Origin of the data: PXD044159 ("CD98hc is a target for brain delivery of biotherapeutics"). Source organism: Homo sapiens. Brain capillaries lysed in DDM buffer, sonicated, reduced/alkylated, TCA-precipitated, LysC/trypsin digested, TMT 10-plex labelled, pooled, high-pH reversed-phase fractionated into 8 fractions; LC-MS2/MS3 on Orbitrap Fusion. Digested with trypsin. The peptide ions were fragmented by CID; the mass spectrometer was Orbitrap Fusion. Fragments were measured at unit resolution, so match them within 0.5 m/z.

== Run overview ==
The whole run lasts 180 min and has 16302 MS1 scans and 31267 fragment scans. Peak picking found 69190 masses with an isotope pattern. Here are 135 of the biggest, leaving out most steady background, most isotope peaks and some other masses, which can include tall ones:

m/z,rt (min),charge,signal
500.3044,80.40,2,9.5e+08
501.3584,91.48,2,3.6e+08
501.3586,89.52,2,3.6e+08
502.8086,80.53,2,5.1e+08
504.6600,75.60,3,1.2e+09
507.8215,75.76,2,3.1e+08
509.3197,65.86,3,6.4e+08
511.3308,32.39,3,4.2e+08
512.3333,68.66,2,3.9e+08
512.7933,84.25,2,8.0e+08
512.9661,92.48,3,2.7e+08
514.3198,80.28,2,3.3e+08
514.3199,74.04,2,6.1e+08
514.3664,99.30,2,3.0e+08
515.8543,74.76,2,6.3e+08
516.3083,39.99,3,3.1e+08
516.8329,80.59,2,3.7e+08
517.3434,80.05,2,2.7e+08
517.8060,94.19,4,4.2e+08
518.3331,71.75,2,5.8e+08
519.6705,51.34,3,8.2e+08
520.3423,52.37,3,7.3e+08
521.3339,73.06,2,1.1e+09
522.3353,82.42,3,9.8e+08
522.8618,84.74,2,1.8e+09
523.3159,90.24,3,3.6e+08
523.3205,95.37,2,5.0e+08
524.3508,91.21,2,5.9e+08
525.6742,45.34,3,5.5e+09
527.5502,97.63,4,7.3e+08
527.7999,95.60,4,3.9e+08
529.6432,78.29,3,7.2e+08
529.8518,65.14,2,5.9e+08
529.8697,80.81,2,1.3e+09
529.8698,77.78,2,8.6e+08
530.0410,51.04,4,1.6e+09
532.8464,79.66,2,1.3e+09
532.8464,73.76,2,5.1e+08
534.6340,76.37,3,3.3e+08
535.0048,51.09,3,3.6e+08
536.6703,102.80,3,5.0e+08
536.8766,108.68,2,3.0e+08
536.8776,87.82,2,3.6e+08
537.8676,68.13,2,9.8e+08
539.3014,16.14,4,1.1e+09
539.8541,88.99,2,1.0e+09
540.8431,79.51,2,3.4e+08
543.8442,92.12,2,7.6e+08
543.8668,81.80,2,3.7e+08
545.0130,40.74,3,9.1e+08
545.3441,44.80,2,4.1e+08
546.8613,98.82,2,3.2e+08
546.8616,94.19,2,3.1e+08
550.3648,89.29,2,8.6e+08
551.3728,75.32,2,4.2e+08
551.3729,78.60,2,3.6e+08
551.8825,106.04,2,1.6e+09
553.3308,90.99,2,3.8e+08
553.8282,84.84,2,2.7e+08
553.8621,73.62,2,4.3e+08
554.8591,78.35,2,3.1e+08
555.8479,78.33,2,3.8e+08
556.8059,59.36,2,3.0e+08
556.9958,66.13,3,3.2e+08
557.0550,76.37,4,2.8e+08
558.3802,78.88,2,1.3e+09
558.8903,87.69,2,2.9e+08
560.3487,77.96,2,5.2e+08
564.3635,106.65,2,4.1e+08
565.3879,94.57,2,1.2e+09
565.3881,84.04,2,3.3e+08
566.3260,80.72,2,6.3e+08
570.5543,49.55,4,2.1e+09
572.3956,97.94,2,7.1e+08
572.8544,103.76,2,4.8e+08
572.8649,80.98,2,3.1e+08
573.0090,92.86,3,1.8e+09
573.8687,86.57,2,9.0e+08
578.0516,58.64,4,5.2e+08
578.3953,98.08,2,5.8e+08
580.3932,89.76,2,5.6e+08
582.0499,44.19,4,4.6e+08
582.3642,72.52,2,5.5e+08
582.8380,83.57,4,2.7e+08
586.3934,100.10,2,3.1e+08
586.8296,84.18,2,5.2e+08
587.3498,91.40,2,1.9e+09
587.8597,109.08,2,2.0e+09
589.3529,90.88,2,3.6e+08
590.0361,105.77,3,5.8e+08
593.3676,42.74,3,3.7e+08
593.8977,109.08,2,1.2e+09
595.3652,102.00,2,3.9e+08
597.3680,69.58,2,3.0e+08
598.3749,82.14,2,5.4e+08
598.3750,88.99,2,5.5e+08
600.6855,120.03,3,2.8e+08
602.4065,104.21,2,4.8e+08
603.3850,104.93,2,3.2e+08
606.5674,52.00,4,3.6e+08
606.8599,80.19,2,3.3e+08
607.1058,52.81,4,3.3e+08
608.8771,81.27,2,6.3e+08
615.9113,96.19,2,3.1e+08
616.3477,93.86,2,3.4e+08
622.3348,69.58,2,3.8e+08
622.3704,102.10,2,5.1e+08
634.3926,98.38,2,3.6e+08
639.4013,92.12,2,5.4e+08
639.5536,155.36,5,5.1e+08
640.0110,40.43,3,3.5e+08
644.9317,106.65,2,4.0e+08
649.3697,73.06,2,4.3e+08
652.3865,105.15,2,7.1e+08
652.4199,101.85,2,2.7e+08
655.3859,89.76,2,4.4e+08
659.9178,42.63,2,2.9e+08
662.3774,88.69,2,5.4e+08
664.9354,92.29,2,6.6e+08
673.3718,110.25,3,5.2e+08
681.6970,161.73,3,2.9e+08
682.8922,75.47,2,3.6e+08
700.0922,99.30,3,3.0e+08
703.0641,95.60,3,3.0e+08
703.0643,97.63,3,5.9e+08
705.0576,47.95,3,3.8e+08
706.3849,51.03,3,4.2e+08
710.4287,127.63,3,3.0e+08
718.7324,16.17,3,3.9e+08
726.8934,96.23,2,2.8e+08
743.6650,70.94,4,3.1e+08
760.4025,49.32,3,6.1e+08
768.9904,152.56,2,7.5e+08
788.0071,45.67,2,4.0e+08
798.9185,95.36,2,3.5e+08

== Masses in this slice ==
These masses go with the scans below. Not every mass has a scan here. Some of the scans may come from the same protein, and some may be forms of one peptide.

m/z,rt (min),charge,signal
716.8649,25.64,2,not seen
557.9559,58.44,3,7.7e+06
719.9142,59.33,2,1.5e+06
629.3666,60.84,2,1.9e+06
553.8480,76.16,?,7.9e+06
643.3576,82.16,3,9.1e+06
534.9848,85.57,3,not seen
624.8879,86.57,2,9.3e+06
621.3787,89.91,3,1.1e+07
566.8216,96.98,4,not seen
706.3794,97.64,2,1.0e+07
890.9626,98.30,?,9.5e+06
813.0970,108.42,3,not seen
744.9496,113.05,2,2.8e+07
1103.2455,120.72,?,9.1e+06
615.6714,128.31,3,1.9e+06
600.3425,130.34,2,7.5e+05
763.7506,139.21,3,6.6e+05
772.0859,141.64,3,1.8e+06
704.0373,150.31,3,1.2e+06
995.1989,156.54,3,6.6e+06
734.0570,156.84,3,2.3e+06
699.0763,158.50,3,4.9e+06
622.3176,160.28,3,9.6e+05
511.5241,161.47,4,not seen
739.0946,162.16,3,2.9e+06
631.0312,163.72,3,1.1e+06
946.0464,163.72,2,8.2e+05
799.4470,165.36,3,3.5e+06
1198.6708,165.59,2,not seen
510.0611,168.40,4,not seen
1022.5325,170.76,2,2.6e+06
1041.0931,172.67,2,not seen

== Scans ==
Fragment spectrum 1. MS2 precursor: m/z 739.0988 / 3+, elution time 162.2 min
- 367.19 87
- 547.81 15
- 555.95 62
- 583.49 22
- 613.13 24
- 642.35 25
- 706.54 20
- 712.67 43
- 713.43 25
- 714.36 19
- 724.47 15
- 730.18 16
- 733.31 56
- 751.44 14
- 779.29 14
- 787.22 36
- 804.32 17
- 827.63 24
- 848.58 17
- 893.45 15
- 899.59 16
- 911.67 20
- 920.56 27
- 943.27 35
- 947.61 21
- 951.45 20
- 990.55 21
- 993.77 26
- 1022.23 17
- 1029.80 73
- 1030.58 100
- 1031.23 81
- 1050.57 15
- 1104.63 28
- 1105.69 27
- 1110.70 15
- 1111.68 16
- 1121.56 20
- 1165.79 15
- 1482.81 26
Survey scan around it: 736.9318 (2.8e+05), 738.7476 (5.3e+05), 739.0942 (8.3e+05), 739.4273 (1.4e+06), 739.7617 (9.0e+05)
Likeliest peptide: [TMT6plex]-TAAVANSM[Oxidation]NYLTK[TMT6plex]K[TMT6plex]
Estimated probability: 0.90
Close rivals: -
Source protein: UDP-glucose:glycoprotein glucosyltransferase 1 (UGGT1, Q9NYU2)
Explained peaks: 367.19: y2++, 947.61: y4, 1110.70: y5, 555.95: y5++, 613.13: y6++, 730.18: y8++, 787.22: y9++, 943.27: y13++, 1482.81: b12, 920.56: b13++, 911.67: b13-H2O++

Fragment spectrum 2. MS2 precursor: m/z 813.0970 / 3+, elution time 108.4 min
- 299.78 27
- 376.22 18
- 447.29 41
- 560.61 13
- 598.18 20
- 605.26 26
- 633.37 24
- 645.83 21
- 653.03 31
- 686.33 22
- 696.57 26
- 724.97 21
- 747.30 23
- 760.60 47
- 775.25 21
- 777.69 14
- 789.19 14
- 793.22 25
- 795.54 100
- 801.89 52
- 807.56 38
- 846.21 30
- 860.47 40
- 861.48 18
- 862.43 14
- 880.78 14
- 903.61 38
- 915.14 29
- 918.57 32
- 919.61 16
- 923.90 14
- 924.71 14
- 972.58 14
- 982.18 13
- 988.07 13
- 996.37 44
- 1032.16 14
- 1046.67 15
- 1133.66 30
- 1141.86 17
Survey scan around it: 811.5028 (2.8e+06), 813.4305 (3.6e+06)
Likeliest peptide: [TMT6plex]-RPDNFIFGQSGAGNNWAK[TMT6plex]
Estimated probability: 0.99
Close rivals: -
Source protein: Tubulin beta-3 chain (TUBB3, Q13509)
Explained peaks: 376.22: y1, 447.29: y2, 633.37: y3, 747.30: y4, 918.57: y6, 1046.67: y8, 1133.66: y9, 598.18: b3, 299.78: b3++, 972.58: b6, 560.61: b7++, 653.03: b9++, 696.57: b10++, 760.60: b12++, 789.19: b13++, 846.21: b14++, 996.37: b16++, 919.61: y6 13C

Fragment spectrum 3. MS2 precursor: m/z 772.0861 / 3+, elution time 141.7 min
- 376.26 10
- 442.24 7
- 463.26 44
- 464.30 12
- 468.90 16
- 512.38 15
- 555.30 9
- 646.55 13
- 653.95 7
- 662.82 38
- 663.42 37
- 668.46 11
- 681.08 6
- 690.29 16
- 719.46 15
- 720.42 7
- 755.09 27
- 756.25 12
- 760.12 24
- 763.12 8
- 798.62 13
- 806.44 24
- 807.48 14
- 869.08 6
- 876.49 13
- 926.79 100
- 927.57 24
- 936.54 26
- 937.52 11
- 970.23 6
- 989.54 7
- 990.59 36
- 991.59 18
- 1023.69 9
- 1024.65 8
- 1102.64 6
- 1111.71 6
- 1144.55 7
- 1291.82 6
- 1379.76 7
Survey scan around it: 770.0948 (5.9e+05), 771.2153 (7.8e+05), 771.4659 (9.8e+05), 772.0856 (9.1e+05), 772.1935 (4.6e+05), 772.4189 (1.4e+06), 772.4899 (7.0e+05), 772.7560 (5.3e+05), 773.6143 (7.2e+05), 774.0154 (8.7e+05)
Likeliest peptide: [TMT6plex]-SIAAFSPSPGFSPYNVSK[TMT6plex]
Estimated probability: 0.90
Close rivals: -
Source protein: Dehydrogenase/reductase SDR family member 4 (DHRS4, Q9BTZ2) (or a close relative)
Explained peaks: 376.26: y1, 463.26: y2, 936.54: y6, 468.90: y6++, 1023.69: y7, 512.38: y7++, 662.82: y10++, 755.09: y12++, 798.62: y13++, 719.46: b5, 806.44: b6, 990.59: b8, 1144.55: b10, 1291.82: b11, 646.55: b11++, 690.29: b12++, 926.79: b16++, 970.23: b17++, 653.95: y10-H2O++, 555.30: b4-NH3, 681.08: b12-H2O++, 464.30: y2 13C, 720.42: b5 13C, 807.48: b6 13C, 937.52: y6 13C, 991.59: b8 13C

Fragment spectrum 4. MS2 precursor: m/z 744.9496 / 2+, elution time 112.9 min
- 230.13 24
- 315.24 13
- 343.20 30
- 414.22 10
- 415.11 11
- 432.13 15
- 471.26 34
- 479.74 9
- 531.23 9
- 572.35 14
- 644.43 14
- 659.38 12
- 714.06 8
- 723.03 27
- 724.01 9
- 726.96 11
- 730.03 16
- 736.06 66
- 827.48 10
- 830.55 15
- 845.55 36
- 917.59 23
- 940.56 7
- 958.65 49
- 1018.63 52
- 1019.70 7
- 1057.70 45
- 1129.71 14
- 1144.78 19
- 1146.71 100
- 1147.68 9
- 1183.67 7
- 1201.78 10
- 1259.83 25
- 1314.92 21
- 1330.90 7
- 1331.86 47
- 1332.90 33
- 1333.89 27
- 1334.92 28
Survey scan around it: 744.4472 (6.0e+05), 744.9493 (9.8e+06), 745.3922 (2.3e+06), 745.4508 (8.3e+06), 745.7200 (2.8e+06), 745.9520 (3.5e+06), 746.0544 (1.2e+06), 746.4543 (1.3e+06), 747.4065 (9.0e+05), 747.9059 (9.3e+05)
Likeliest peptide: [TMT6plex]-LQTSSVLVSGLR
Estimated probability: 0.99
Close rivals: -
Source protein: Ubiquitin-like modifier-activating enzyme 1 (UBA1, P22314)
Explained peaks: 531.23: y5, 644.43: y6, 830.55: y8, 917.59: y9, 1018.63: y10, 1146.71: y11, 343.20: b1, 471.26: b2, 572.35: b3, 659.38: b4, 845.55: b6, 958.65: b7, 1057.70: b8, 1144.78: b9, 1201.78: b10, 1314.92: b11, 414.22: y4-H2O, 1129.71: y11-NH3, 827.48: b6-H2O, 940.56: b7-H2O, 1183.67: b10-H2O, 315.24: a1, 736.06: prec-H2O++, 1019.70: y10 13C, 1147.68: y11 13C

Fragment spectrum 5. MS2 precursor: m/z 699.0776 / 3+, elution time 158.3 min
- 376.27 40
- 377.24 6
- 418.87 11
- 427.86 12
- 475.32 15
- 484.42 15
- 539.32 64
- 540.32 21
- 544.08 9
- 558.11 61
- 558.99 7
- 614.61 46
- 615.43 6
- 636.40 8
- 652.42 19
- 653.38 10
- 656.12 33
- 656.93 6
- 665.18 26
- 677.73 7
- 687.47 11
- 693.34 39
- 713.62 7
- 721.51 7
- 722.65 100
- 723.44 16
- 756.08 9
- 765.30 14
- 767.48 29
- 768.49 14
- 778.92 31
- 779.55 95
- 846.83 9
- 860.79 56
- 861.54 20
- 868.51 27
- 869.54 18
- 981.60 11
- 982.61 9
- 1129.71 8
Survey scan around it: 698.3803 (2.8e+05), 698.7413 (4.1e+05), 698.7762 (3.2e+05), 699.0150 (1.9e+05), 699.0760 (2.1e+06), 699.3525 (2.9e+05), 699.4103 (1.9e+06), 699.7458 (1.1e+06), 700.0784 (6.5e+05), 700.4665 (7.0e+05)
Likeliest peptide: [TMT6plex]-STLVHSLFLTDLYK[TMT6plex]
Estimated probability: 0.99
Close rivals: -
Source protein: Septin-5 (SEPTIN5, Q99719)
Explained peaks: 376.27: y1, 539.32: y2, 652.42: y3, 868.51: y5, 981.60: y6, 427.86: b6++, 484.42: b7++, 558.11: b8++, 614.61: b9++, 722.65: b11++, 778.92: b12++, 860.79: b13++, 475.32: b7-H2O++, 713.62: b11-H2O++, 656.12: b10-H2O++ or y9-H2O++, 665.18: y9++ or b10++, 767.48: y4 or b5, 693.34: prec-H2O+++, 377.24: y1 13C, 540.32: y2 13C, 653.38: y3 13C, 869.54: y5 13C

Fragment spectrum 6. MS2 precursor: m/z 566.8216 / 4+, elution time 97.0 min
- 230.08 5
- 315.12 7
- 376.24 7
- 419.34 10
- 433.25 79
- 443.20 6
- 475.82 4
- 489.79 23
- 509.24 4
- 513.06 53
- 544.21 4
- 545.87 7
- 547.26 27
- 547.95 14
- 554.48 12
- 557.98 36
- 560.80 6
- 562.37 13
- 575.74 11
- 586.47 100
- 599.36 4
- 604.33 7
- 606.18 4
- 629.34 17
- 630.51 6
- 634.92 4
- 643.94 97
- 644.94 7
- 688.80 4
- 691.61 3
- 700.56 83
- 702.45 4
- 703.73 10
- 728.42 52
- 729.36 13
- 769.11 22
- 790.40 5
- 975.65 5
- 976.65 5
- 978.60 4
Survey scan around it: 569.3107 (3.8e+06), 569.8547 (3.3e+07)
Likeliest peptide: [TMT6plex]-NVWVHLDGPGVTRPMK[TMT6plex]
Estimated probability: 0.99
Close rivals: -
Source protein: Coagulation factor XIII A chain (F13A1, P00488)
Explained peaks: 376.24: y1, 604.33: y3, 509.24: y7++, 557.98: y8++, 586.47: y9++, 643.94: y10++, 700.56: y11++, 769.11: y12++, 513.06: y12+++, 443.20: b2, 629.34: b3, 728.42: b4, 433.25: b5++, 978.60: b6, 489.79: b6++, 547.26: b7++, 575.74: b8++, 702.45: b11++, 554.48: b13+++, 562.37: prec-H2O++++, 630.51: b3 13C, 729.36: b4 13C

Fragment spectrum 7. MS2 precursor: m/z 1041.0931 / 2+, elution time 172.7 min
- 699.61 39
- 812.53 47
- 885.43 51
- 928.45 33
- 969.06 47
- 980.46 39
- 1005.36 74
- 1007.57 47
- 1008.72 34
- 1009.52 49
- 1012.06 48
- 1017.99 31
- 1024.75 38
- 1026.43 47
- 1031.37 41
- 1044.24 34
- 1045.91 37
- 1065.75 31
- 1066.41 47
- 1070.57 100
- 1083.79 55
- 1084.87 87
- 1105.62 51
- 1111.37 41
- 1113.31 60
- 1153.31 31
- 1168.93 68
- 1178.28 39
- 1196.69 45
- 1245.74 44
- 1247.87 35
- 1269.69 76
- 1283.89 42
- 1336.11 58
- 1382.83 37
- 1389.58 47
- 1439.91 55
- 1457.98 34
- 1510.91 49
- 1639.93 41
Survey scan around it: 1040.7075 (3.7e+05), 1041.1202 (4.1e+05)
Likeliest peptide: [TMT6plex]-LVEQLTGLISSSPGPPTR
Estimated probability: 0.99
Close rivals: -
Source protein: HEAT repeat-containing protein 5B (HEATR5B, Q9P2D3)
Explained peaks: 885.43: y9, 1111.37: y11, 1168.93: y12, 1269.69: y13, 1382.83: y14, 1510.91: y15, 1639.93: y16, 699.61: b4, 812.53: b5, 1083.79: b8, 1196.69: b9, 1283.89: b10, 1457.98: b12, 1065.75: b8-H2O

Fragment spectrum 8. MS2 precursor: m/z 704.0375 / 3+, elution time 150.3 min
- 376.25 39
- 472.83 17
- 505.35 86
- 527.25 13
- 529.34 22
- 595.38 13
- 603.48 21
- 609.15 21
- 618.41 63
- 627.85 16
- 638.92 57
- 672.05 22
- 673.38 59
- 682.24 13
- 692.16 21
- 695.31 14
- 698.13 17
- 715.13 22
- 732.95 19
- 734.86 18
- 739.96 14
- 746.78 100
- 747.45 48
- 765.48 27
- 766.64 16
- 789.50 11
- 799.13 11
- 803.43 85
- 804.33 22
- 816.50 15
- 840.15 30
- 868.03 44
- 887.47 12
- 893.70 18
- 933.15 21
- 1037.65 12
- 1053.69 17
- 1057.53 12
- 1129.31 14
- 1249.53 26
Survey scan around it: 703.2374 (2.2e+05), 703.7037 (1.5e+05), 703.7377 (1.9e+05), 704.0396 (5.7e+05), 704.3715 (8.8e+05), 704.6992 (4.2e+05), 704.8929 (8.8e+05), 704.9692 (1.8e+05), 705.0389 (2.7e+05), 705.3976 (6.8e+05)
Likeliest peptide: [TMT6plex]-HM[Oxidation]WPFIC[Carbamidomethyl]QFIEK[TMT6plex]
Estimated probability: 0.98
Close rivals: -
Source protein: Extended synaptotagmin-2 (ESYT2, A0FGR8)
Explained peaks: 376.25: y1, 505.35: y2, 618.41: y3, 765.48: y4, 1053.69: y6, 527.25: y6++, 799.13: y10++, 472.83: b5++, 1057.53: b6, 529.34: b6++, 673.38: b8++, 746.78: b9++, 803.43: b10++, 868.03: b11++, 698.13: prec-H2O+++, 766.64: y4 13C

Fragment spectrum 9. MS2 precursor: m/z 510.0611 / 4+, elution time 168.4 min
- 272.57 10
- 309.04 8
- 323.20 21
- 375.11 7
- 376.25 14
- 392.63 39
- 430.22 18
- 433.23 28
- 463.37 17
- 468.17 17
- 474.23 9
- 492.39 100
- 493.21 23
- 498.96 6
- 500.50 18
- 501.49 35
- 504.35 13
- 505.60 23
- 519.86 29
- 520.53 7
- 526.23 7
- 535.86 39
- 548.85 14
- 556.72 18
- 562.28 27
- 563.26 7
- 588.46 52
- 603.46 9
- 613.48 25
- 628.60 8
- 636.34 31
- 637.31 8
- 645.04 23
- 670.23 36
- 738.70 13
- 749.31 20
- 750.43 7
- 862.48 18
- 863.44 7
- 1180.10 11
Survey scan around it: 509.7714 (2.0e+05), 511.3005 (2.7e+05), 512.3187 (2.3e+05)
Likeliest peptide: [TMT6plex]-TAYALLHLLLHEGK[TMT6plex]
Estimated probability: 0.99
Close rivals: -
Source protein: Complement C4-A (C4A, P0C0L4) (or a close relative)
Explained peaks: 376.25: y1, 433.23: y2, 562.28: y3, 463.37: y6++, 519.86: y7++, 588.46: y8++, 392.63: y8+++, 645.04: y9++, 430.22: y9+++, 468.17: y10+++, 636.34: b4, 749.31: b5, 375.11: b5++, 862.48: b6, 500.50: b7++, 556.72: b8++, 613.48: b9++, 670.23: b10++, 738.70: b11++, 535.86: b12+++, 505.60: prec-H2O++++, 563.26: y3 13C, 637.31: b4 13C, 750.43: b5 13C, 863.44: b6 13C

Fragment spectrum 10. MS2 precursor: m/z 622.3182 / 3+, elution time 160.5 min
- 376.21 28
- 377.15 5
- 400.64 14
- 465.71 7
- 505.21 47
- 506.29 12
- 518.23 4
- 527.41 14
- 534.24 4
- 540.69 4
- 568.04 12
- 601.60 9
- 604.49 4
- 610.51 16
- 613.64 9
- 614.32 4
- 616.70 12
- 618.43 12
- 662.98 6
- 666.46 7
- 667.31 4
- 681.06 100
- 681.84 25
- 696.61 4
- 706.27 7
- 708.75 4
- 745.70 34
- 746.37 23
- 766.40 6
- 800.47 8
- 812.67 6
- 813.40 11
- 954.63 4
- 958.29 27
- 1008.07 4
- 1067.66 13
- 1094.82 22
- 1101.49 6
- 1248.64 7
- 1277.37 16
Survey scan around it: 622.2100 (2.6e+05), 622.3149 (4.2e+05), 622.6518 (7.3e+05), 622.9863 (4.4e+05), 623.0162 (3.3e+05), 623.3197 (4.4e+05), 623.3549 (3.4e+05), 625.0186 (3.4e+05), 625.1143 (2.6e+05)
Compared with scan 8, this peptide measures about 245.16 Da lighter. Recurring here: that scan's y1, y2, y3 and y6++. Shifted by that mass, divided by the ion's charge: scan 8's b10++ to 681.06, b11++ to 745.70.
Likeliest peptide: HMWPFIC[Carbamidomethyl]QFIEK[TMT6plex]
Estimated probability: 0.60
Close rivals: something unlisted - 0.40
Source protein: Extended synaptotagmin-2 (ESYT2, A0FGR8), if the peptide is right
Explained peaks: 376.21: y1, 505.21: y2, 618.43: y3, 527.41: y6++, 681.06: b10++, 745.70: b11++, 518.23: y6-H2O++, 534.24: b4-H2O, 616.70: prec-H2O+++, 377.15: y1 13C, 506.29: y2 13C

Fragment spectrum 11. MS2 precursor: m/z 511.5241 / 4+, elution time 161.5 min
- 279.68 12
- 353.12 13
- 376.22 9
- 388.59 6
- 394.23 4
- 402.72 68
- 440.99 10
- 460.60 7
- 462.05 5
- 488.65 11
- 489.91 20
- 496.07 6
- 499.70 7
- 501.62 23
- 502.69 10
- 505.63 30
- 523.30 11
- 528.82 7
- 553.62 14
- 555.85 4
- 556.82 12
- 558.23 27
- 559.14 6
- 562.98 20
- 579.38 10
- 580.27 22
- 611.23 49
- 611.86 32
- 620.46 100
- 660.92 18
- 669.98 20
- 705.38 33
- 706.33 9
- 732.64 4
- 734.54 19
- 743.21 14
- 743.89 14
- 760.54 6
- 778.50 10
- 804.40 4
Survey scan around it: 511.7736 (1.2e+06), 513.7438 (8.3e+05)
Likeliest peptide: [TMT6plex]-SIQFVDWC[Carbamidomethyl]PTGFK[TMT6plex]
Estimated probability: 0.99
Close rivals: -
Source protein: Tubulin alpha-1B chain (TUBA1B, P68363) (or a close relative)
Explained peaks: 376.22: y1, 523.30: y2, 580.27: y3, 778.50: y5, 562.98: y7++, 620.46: y8++, 669.98: y9++, 743.21: y10++, 558.23: b3, 705.38: b4, 804.40: b5, 402.72: b5++, 732.64: b10++, 611.23: y8-H2O++, 660.92: y9-H2O++, 553.62: b7++ or y7-H2O++, 559.14: b3 13C, 706.33: b4 13C

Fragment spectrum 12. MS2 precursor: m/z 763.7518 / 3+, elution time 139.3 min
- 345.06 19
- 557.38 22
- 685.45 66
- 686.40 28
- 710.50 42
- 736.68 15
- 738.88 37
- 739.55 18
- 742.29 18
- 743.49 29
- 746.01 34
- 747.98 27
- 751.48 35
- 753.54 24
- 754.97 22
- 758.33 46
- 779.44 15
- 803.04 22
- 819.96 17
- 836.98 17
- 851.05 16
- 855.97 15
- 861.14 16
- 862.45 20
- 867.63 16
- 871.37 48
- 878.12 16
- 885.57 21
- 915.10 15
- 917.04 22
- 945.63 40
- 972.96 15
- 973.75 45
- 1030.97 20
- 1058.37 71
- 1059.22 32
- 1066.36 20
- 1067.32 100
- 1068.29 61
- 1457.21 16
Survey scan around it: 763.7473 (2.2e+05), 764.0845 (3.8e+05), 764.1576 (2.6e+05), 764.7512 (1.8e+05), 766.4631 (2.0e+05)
Likeliest peptide: [TMT6plex]-DIVQWLNASSGMK[TMT6plex]PER
Estimated probability: 0.90
Close rivals: -
Source protein: Rapamycin-insensitive companion of mTOR (RICTOR, Q6R327)
Explained peaks: 758.33: y4, 803.04: y12++, 972.96: y15++, 345.06: b1, 557.38: b3, 685.45: b4, 871.37: b5, 1058.37: b15++, 686.40: b4 13C

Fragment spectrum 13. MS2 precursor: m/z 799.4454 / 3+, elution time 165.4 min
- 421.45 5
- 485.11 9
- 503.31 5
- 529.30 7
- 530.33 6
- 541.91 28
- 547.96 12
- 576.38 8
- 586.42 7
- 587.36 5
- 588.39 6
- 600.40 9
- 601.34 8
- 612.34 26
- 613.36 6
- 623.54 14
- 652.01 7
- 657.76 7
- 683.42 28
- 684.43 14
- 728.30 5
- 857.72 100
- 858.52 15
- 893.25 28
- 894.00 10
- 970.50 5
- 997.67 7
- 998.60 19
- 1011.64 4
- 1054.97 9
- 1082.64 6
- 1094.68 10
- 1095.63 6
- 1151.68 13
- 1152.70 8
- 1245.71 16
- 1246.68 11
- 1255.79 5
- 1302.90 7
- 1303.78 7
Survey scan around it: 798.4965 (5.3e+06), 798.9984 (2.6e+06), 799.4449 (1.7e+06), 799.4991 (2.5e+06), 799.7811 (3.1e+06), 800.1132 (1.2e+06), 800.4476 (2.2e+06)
Likeliest peptide: [TMT6plex]-C[Carbamidomethyl]LPQIQLYGPTNVAPIINR
Estimated probability: 0.99
Close rivals: -
Source protein: Copine-6 (CPNE6, O95741)
Explained peaks: 612.34: y5, 683.42: y6, 997.67: y9, 1094.68: y10, 547.96: y10++, 1151.68: y11, 576.38: y11++, 657.76: y12++, 503.31: b2, 600.40: b3, 728.30: b4, 1082.64: b7, 541.91: b7++, 1245.71: b8, 623.54: b8++, 652.01: b9++, 857.72: b13++, 893.25: b14++, 1054.97: b17++, 613.36: y5 13C, 684.43: y6 13C, 1095.63: y10 13C, 1152.70: y11 13C, 1246.68: b8 13C

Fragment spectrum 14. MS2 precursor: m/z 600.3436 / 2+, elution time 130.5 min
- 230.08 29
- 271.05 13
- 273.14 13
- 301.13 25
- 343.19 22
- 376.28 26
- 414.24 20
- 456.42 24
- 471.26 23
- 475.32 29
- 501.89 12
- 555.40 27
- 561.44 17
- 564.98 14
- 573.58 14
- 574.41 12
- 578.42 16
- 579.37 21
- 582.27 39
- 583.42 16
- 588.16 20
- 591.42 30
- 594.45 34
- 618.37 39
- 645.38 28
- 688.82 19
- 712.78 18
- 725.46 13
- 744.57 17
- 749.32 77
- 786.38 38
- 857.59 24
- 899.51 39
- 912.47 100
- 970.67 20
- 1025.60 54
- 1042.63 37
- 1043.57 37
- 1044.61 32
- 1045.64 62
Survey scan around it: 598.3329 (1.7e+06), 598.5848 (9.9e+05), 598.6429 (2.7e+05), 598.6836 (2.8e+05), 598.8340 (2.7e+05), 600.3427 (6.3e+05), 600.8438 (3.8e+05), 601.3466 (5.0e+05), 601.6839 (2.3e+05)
Likeliest peptide: [TMT6plex]-ALGFMYIR
Estimated probability: 0.99
Close rivals: -
Source protein: Pre-mRNA-splicing factor 38B (PRPF38B, Q5VTL8)
Explained peaks: 582.27: y4, 786.38: y6, 899.51: y7, 301.13: b1, 414.24: b2, 471.26: b3, 618.37: b4, 749.32: b5, 912.47: b6, 1025.60: b7, 271.05: y2-NH3, 273.14: a1, 591.42: prec-H2O++, 583.42: y4 13C

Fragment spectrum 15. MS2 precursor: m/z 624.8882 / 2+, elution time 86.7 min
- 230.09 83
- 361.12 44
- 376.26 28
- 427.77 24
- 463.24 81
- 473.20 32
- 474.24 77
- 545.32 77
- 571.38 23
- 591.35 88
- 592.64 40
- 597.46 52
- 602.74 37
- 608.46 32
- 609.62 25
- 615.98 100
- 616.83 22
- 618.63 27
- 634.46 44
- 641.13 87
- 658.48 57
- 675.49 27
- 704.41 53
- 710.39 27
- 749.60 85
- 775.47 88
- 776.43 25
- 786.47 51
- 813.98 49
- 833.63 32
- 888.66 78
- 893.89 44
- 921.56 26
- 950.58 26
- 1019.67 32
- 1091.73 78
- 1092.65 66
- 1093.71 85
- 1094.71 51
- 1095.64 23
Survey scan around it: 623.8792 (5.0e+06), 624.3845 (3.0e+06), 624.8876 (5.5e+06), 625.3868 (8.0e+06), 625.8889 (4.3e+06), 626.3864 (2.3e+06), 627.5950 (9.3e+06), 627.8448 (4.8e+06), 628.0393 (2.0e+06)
Likeliest peptide: [TMT6plex]-MLAIQSK[TMT6plex]
Estimated probability: 0.99
Close rivals: -
Source protein: Tubulin beta-3 chain (TUBB3, Q13509) (or a close relative)
Explained peaks: 376.26: y1, 463.24: y2, 591.35: y3, 704.41: y4, 775.47: y5, 888.66: y6, 361.12: b1, 474.24: b2, 545.32: b3, 658.48: b4, 786.47: b5, 615.98: prec-H2O++, 776.43: y5 13C

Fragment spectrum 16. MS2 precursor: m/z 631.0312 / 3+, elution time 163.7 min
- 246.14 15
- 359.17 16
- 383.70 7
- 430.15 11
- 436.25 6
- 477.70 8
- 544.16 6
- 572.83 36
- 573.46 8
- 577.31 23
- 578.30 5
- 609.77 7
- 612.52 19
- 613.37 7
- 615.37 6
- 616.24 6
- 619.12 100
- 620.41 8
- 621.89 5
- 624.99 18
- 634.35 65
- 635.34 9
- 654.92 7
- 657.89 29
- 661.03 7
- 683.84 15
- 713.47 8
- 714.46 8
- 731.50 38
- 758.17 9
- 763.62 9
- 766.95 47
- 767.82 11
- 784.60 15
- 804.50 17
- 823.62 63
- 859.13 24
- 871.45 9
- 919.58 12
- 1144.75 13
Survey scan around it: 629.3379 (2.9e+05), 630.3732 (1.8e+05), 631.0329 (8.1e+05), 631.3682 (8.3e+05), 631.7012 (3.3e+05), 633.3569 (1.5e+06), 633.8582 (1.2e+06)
Likeliest peptide: [TMT6plex]-VALVTASTDGIGFAIAR
Estimated probability: 0.99
Close rivals: -
Source protein: Dehydrogenase/reductase SDR family member 4 (DHRS4, Q9BTZ2) (or a close relative)
Explained peaks: 246.14: y2, 359.17: y3, 430.15: y4, 577.31: y5, 634.35: y6, 804.50: y8, 919.58: y9, 612.52: b4, 713.47: b5, 784.60: b6, 871.45: b7, 436.25: b7++, 544.16: b9++, 1144.75: b10, 572.83: b10++, 657.89: b12++, 731.50: b13++, 766.95: b14++, 823.62: b15++, 859.13: b16++, 616.24: y6-H2O, 477.70: b8-H2O++, 620.41: b11-H2O++, 758.17: b14-H2O++, 624.99: prec-H2O+++, 578.30: y5 13C, 613.37: b4 13C, 635.34: y6 13C

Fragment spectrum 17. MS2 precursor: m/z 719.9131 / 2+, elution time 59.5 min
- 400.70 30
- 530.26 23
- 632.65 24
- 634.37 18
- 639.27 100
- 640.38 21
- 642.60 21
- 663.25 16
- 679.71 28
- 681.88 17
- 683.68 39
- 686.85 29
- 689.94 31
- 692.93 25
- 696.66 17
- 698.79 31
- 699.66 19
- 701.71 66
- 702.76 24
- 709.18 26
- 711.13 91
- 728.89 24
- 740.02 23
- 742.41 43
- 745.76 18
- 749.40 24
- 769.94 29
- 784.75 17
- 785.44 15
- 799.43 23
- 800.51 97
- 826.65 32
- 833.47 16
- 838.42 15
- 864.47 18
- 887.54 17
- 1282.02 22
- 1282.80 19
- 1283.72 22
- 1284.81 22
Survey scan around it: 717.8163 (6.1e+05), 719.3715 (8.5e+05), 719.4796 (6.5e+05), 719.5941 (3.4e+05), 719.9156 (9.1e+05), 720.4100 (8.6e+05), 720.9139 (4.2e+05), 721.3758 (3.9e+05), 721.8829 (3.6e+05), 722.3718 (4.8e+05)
Likeliest peptide: [TMT6plex]-FFDNRPGK[TMT6plex]
Estimated probability: 0.85
Close rivals: something unlisted - 0.15
Source protein: 2'-5'-oligoadenylate synthase 2 (OAS2, P29728)
Explained peaks: 530.26: y3, 800.51: y5, 400.70: y5++, 639.27: b3, 711.13: prec-H2O++, 640.38: b3 13C

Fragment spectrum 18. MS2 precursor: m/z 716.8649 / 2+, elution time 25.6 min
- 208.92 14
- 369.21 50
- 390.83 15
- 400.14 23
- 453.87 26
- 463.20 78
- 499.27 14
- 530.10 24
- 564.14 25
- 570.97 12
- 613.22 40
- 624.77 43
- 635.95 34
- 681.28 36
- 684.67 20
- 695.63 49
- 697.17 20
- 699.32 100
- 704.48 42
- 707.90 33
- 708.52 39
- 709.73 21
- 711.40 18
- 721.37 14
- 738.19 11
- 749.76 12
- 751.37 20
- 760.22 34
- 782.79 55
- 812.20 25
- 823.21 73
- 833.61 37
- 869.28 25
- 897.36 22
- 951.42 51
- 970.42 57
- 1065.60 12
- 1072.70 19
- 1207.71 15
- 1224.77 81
Likeliest peptide: AHC[Carbamidomethyl]IQQMTSK[TMT6plex]
Estimated probability: 0.99
Close rivals: -
Source protein: Septin-5 (SEPTIN5, Q99719)
Explained peaks: 463.20: y2, 564.14: y3, 823.21: y5, 951.42: y6, 1224.77: y8, 613.22: y8++, 681.28: y9++, 208.92: b2, 369.21: b3, 738.19: b6, 869.28: b7, 970.42: b8, 721.37: b6-NH3, 707.90: prec-H2O++

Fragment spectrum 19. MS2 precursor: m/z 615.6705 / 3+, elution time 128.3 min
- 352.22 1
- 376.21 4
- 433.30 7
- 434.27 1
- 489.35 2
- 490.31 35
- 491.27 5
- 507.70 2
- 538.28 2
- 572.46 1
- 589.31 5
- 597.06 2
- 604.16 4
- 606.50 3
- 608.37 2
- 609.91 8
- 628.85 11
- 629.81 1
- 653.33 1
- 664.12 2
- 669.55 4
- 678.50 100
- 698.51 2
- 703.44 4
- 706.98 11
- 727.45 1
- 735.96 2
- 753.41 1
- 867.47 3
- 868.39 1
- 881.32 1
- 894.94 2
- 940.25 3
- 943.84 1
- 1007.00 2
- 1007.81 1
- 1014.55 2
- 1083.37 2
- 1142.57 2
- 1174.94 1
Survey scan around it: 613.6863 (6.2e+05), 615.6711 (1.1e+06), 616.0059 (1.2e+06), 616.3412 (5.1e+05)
Likeliest peptide: [TMT6plex]-YNVFNFQNVGGK[TMT6plex]
Estimated probability: 0.99
Close rivals: -
Source protein: Metabotropic glutamate receptor 3 (GRM3, Q14832)
Explained peaks: 376.21: y1, 433.30: y2, 490.31: y3, 703.44: y5, 606.50: b3, 867.47: b5, 1014.55: b6, 507.70: b6++, 1142.57: b7, 628.85: b8++, 678.50: b9++, 706.98: b10++, 489.35: b2-H2O, 669.55: b9-H2O++, 609.91: prec-H2O+++, 434.27: y2 13C, 491.27: y3 13C, 868.39: b5 13C

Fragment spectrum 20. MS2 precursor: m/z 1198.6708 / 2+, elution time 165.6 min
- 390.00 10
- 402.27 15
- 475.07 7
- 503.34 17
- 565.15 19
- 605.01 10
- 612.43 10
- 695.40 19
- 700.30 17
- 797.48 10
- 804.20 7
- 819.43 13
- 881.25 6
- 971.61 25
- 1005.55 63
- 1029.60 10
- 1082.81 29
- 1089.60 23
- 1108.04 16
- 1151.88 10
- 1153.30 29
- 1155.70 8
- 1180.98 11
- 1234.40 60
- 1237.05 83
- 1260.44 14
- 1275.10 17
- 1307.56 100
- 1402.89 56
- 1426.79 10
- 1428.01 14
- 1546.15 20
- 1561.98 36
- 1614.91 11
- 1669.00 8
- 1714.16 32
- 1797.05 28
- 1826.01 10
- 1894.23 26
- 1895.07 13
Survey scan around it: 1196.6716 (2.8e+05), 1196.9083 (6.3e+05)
Same neutral mass as scan 13, in a different charge state and at about the same time. The peaks in common include scan 13's b2, b7, y5 and y11.
Likeliest peptide: [TMT6plex]-C[Carbamidomethyl]LPQIQLYGPTNVAPIINR
Estimated probability: 0.99
Close rivals: -
Source protein: Copine-6 (CPNE6, O95741)
Explained peaks: 402.27: y3, 612.43: y5, 1151.88: y11, 1428.01: y13, 1669.00: y15, 1797.05: y16, 1894.23: y17, 503.34: b2, 1082.81: b7, 1614.91: b12, 1714.16: b13, 1895.07: y17 13C

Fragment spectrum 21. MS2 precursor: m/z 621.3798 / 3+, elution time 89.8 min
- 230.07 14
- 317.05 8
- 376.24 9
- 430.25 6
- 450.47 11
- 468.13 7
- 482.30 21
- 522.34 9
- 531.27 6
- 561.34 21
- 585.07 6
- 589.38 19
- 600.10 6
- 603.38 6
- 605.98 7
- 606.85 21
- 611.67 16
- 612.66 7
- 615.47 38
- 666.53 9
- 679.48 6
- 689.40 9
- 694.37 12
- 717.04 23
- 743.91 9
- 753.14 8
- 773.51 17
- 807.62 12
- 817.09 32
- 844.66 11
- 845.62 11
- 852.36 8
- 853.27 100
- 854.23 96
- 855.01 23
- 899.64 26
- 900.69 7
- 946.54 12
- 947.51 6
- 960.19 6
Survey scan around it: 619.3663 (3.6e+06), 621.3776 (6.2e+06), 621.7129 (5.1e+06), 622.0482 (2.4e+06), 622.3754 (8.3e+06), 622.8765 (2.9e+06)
Likeliest peptide: [TMT6plex]-SLTYLRPLQGQK[TMT6plex]
Estimated probability: 0.99
Close rivals: -
Source protein: NBAS subunit of NRZ tethering complex (NBAS, A2RRP1)
Explained peaks: 376.24: y1, 561.34: y3, 689.40: y4, 899.64: y6, 450.47: y6++, 585.07: y8++, 666.53: y9++, 717.04: y10++, 773.51: y11++, 317.05: b1, 430.25: b2, 694.37: b4, 482.30: b6++, 743.91: b11++, 946.54: b6-NH3, 615.47: prec-H2O+++, 900.69: y6 13C, 947.51: b6-NH3 13C

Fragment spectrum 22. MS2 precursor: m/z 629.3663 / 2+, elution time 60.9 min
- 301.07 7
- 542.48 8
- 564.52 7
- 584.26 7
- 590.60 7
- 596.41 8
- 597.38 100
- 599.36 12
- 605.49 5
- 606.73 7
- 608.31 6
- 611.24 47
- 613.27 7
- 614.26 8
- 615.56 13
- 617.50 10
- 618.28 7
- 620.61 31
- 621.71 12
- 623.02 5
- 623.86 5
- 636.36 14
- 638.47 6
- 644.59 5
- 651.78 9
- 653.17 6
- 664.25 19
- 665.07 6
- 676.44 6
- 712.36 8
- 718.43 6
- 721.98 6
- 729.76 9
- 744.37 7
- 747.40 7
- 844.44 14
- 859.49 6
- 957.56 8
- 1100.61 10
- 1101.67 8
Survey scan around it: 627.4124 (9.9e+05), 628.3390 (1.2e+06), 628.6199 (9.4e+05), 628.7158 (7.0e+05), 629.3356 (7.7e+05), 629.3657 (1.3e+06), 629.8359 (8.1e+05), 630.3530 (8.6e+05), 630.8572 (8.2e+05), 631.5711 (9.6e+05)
Likeliest peptide: [TMT6plex]-ALGLQFHSR
Estimated probability: 0.90
Close rivals: -
Source protein: Mitochondrial import inner membrane translocase subunit TIM44 (TIMM44, O43615)
Explained peaks: 844.44: y7, 957.56: y8, 301.07: b1, 584.26: b4, 712.36: b5, 859.49: b6, 620.61: prec-H2O++

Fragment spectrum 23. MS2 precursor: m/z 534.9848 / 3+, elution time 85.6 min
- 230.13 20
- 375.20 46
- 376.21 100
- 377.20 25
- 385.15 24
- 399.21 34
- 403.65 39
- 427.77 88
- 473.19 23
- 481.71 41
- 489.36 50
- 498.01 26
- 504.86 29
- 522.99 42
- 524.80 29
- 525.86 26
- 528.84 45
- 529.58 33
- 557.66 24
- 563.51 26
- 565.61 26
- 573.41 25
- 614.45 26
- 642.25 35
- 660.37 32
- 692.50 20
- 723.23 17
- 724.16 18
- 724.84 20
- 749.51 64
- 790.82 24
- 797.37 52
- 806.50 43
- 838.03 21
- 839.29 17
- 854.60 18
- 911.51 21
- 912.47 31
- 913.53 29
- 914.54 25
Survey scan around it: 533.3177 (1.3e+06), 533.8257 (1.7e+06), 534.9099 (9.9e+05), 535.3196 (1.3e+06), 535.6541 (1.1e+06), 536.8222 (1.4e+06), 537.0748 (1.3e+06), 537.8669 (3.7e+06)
Likeliest peptide: [TMT6plex]-LVMSHGPYIK[TMT6plex]
Estimated probability: 0.99
Close rivals: -
Source protein: Sodium-dependent lysophosphatidylcholine symporter 1 (MFSD2A, Q8NA29)
Explained peaks: 376.21: y1, 489.36: y2, 749.51: y4, 375.20: y4++, 806.50: y5, 403.65: y5++, 573.41: b3, 660.37: b4, 797.37: b5, 399.21: b5++, 854.60: b6, 427.77: b6++, 557.66: b8++, 614.45: b9++, 377.20: y1 13C

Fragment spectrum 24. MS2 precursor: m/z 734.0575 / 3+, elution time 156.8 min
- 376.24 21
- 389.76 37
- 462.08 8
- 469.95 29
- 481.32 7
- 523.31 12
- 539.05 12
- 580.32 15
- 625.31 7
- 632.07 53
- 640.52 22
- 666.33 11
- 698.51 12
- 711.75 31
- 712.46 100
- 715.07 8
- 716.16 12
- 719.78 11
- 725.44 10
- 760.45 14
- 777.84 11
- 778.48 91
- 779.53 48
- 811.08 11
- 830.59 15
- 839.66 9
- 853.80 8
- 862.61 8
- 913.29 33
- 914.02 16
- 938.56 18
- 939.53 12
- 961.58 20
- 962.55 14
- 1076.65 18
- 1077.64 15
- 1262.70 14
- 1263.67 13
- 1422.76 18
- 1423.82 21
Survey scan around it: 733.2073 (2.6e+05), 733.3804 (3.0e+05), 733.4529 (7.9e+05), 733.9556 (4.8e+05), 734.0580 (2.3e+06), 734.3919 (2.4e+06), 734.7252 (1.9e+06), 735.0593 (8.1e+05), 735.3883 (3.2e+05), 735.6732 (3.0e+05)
Relative to scan 11, this peptide measures about 157.08 Da heavier. Recurring here: scan 11's y1, y2, y3 and y5. Moved by the same mass, divided by the ion's charge: that scan's b4 to 862.61 (b5 here), b5 to 961.58 (b6 here), b5++ to 481.32 (b6++ here), b10++ to 811.08 (b11++ here).
Likeliest peptide: [TMT6plex]-RSIQ[Deamidated]FVDWC[Carbamidomethyl]PTGFK[TMT6plex]
Estimated probability: 0.75
Close rivals: [TMT6plex]-R[Deamidated]SIQFVDWC[Carbamidomethyl]PTGFK[TMT6plex] - 0.20
Source protein: Tubulin alpha-1B chain (TUBA1B, P68363) (or a close relative)
Explained peaks (top candidate): 376.24: y1, 523.31: y2, 580.32: y3, 778.48: y5, 389.76: y5++, 938.56: y6, 469.95: y6++, 862.61: b5, 961.58: b6, 481.32: b6++, 1076.65: b7, 539.05: b7++, 1262.70: b8, 632.07: b8++, 1422.76: b9, 711.75: b9++, 811.08: b11++, 839.66: b12++, 913.29: b13++, 698.51: b4-NH3, 830.59: b12-H2O++, 760.45: b10++ or y5-H2O, 779.53: y5 13C, 939.53: y6 13C, 962.55: b6 13C, 1077.64: b7 13C, 1263.67: b8 13C

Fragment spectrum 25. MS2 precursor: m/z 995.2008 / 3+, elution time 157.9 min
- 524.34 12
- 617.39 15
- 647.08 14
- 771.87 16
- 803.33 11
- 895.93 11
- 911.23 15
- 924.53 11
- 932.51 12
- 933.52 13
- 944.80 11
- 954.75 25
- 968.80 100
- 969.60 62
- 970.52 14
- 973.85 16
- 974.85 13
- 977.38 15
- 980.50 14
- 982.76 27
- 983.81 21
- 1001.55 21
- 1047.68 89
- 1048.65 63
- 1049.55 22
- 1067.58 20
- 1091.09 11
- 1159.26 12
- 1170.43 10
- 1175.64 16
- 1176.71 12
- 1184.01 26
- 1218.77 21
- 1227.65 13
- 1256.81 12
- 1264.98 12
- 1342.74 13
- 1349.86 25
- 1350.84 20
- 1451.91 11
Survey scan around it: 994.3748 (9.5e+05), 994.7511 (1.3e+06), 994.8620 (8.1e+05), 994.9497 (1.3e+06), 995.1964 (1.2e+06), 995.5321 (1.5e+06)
Likeliest peptide: [TMT6plex]-Q[Deamidated]LLHNFPPDQLTSSGAPFWSGPK[TMT6plex]
Estimated probability: 0.25
Close rivals: [TMT6plex]-QLLHNFPPDQ[Deamidated]LTSSGAPFWSGPK[TMT6plex] - 0.25; [TMT6plex]-QLLHNFPPDQLTSSGAPFWSGPK[TMT6plex] via the M+1 peak - 0.15; [TMT6plex]-QLLHN[Deamidated]FPPDQLTSSGAPFWSGPK[TMT6plex] - 0.10; something unlisted - 0.25
Source protein: Ubiquitin-like modifier-activating enzyme 1 (UBA1, P22314), if the peptide is right
Explained peaks (top candidate): 617.39: y4, 803.33: y5, 1047.68: y7, 524.34: y7++, 1175.64: y9, 1349.86: y11, 647.08: b9++, 968.80: b16++, 1091.09: b18++, 1184.01: b19++, 1227.65: b20++, 932.51: y6-H2O, 924.53: b15-H2O++, 1218.77: b20-H2O++, 933.52: b15++ or y6-NH3, 1048.65: y7 13C, 1176.71: y9 13C, 1350.84: y11 13C

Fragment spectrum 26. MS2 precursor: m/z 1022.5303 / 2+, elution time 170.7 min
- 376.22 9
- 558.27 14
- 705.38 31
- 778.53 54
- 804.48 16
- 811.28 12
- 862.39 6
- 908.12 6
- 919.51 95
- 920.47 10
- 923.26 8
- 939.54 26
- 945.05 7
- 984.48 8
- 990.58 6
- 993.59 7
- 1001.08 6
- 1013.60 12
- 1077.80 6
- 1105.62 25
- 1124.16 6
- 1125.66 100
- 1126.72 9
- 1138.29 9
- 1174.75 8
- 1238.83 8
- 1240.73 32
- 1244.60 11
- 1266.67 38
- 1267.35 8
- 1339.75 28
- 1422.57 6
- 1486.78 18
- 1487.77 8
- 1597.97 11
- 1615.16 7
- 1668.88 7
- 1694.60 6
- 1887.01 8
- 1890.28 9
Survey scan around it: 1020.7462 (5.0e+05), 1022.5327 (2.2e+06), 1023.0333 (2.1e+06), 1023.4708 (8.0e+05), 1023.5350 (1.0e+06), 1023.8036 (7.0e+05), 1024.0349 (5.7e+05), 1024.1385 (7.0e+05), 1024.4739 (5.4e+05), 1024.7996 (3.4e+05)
Likeliest peptide: no reliable match

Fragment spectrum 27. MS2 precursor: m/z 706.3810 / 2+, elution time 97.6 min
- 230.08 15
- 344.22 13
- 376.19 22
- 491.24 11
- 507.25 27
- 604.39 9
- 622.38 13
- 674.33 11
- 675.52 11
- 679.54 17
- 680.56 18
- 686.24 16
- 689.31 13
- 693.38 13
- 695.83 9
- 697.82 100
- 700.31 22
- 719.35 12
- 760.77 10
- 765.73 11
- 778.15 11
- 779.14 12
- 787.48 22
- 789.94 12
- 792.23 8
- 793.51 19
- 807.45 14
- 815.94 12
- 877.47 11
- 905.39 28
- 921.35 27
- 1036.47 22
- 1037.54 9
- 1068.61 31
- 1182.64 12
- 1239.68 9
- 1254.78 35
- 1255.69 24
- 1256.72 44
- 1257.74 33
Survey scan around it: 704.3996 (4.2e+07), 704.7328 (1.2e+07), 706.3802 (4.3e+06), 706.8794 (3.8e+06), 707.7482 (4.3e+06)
Likeliest peptide: [TMT6plex]-NFNNWMK[TMT6plex]
Estimated probability: 0.99
Close rivals: -
Source protein: mRNA cap guanine-N(7) methyltransferase (RNMT, O43148)
Explained peaks: 376.19: y1, 507.25: y2, 693.38: y3, 807.45: y4, 921.35: y5, 1068.61: y6, 344.22: b1, 491.24: b2, 719.35: b4, 905.39: b5, 1036.47: b6, 877.47: a5, 697.82: prec-H2O++, 1037.54: b6 13C

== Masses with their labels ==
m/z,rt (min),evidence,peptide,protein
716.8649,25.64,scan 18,AHC[Carbamidomethyl]IQQMTSK[TMT6plex],SEPTIN5
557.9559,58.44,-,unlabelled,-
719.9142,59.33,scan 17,[TMT6plex]-FFDNRPGK[TMT6plex],OAS2
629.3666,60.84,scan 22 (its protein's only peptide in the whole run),[TMT6plex]-ALGLQFHSR,TIMM44 (rests on one peptide)
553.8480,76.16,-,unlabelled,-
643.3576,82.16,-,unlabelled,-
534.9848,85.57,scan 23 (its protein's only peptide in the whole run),[TMT6plex]-LVMSHGPYIK[TMT6plex],MFSD2A (rests on one peptide)
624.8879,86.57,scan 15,[TMT6plex]-MLAIQSK[TMT6plex],TUBB3 (or a close relative)
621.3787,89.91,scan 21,[TMT6plex]-SLTYLRPLQGQK[TMT6plex],NBAS
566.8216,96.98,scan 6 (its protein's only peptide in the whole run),[TMT6plex]-NVWVHLDGPGVTRPMK[TMT6plex],F13A1 (rests on one peptide)
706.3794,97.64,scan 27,[TMT6plex]-NFNNWMK[TMT6plex],RNMT
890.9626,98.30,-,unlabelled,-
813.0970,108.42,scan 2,[TMT6plex]-RPDNFIFGQSGAGNNWAK[TMT6plex],TUBB3
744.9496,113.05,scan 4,[TMT6plex]-LQTSSVLVSGLR,UBA1
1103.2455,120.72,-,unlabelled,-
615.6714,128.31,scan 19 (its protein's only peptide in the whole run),[TMT6plex]-YNVFNFQNVGGK[TMT6plex],GRM3 (rests on one peptide)
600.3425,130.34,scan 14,[TMT6plex]-ALGFMYIR,PRPF38B
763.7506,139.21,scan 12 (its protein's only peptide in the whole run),[TMT6plex]-DIVQWLNASSGMK[TMT6plex]PER,RICTOR (rests on one peptide)
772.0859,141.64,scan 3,[TMT6plex]-SIAAFSPSPGFSPYNVSK[TMT6plex],DHRS4 (or a close relative)
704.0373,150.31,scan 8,[TMT6plex]-HM[Oxidation]WPFIC[Carbamidomethyl]QFIEK[TMT6plex],ESYT2
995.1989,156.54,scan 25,[TMT6plex]-Q[Deamidated]LLHNFPPDQLTSSGAPFWSGPK[TMT6plex] (only a guess),"UBA1, if the peptide is right"
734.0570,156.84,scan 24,[TMT6plex]-RSIQ[Deamidated]FVDWC[Carbamidomethyl]PTGFK[TMT6plex] (site uncertain),TUBA1B (or a close relative)
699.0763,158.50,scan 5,[TMT6plex]-STLVHSLFLTDLYK[TMT6plex],SEPTIN5
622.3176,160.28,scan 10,HMWPFIC[Carbamidomethyl]QFIEK[TMT6plex] (uncertain),"ESYT2, if the peptide is right"
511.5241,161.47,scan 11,[TMT6plex]-SIQFVDWC[Carbamidomethyl]PTGFK[TMT6plex],TUBA1B (or a close relative)
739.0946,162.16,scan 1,[TMT6plex]-TAAVANSM[Oxidation]NYLTK[TMT6plex]K[TMT6plex],UGGT1
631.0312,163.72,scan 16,[TMT6plex]-VALVTASTDGIGFAIAR,DHRS4 (or a close relative)
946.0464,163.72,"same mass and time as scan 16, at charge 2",[TMT6plex]-VALVTASTDGIGFAIAR,DHRS4 (or a close relative)
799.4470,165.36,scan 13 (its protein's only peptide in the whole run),[TMT6plex]-C[Carbamidomethyl]LPQIQLYGPTNVAPIINR,CPNE6 (rests on one peptide)
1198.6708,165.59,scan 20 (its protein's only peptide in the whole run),[TMT6plex]-C[Carbamidomethyl]LPQIQLYGPTNVAPIINR,CPNE6 (rests on one peptide)
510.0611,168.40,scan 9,[TMT6plex]-TAYALLHLLLHEGK[TMT6plex],C4A (or a close relative)
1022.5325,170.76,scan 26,unlabelled,-
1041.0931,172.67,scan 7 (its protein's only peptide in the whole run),[TMT6plex]-LVEQLTGLISSSPGPPTR,HEATR5B (rests on one peptide)

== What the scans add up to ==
- Scans 2 and 15: 2 peptides of Tubulin beta-3 chain (TUBB3, Q13509). These scans cover residues 86-103 and 330-336 of its 450 residues. 1 of the peptides could also come from a close relative.
- Scans 3 and 16: 2 peptides of Dehydrogenase/reductase SDR family member 4 (DHRS4, Q9BTZ2). These scans cover residues 34-50 and 169-186 of its 278 residues. Each could also come from a close relative.
- Scans 5 and 18: 2 peptides of Septin-5 (SEPTIN5, Q99719). These scans cover residues 58-71 and 309-318 of its 369 residues.
- Scans 11 and 24: 2 peptides of Tubulin alpha-1B chain (TUBA1B, P68363). These scans cover residues 339-352 of its 451 residues. Each could also come from a close relative.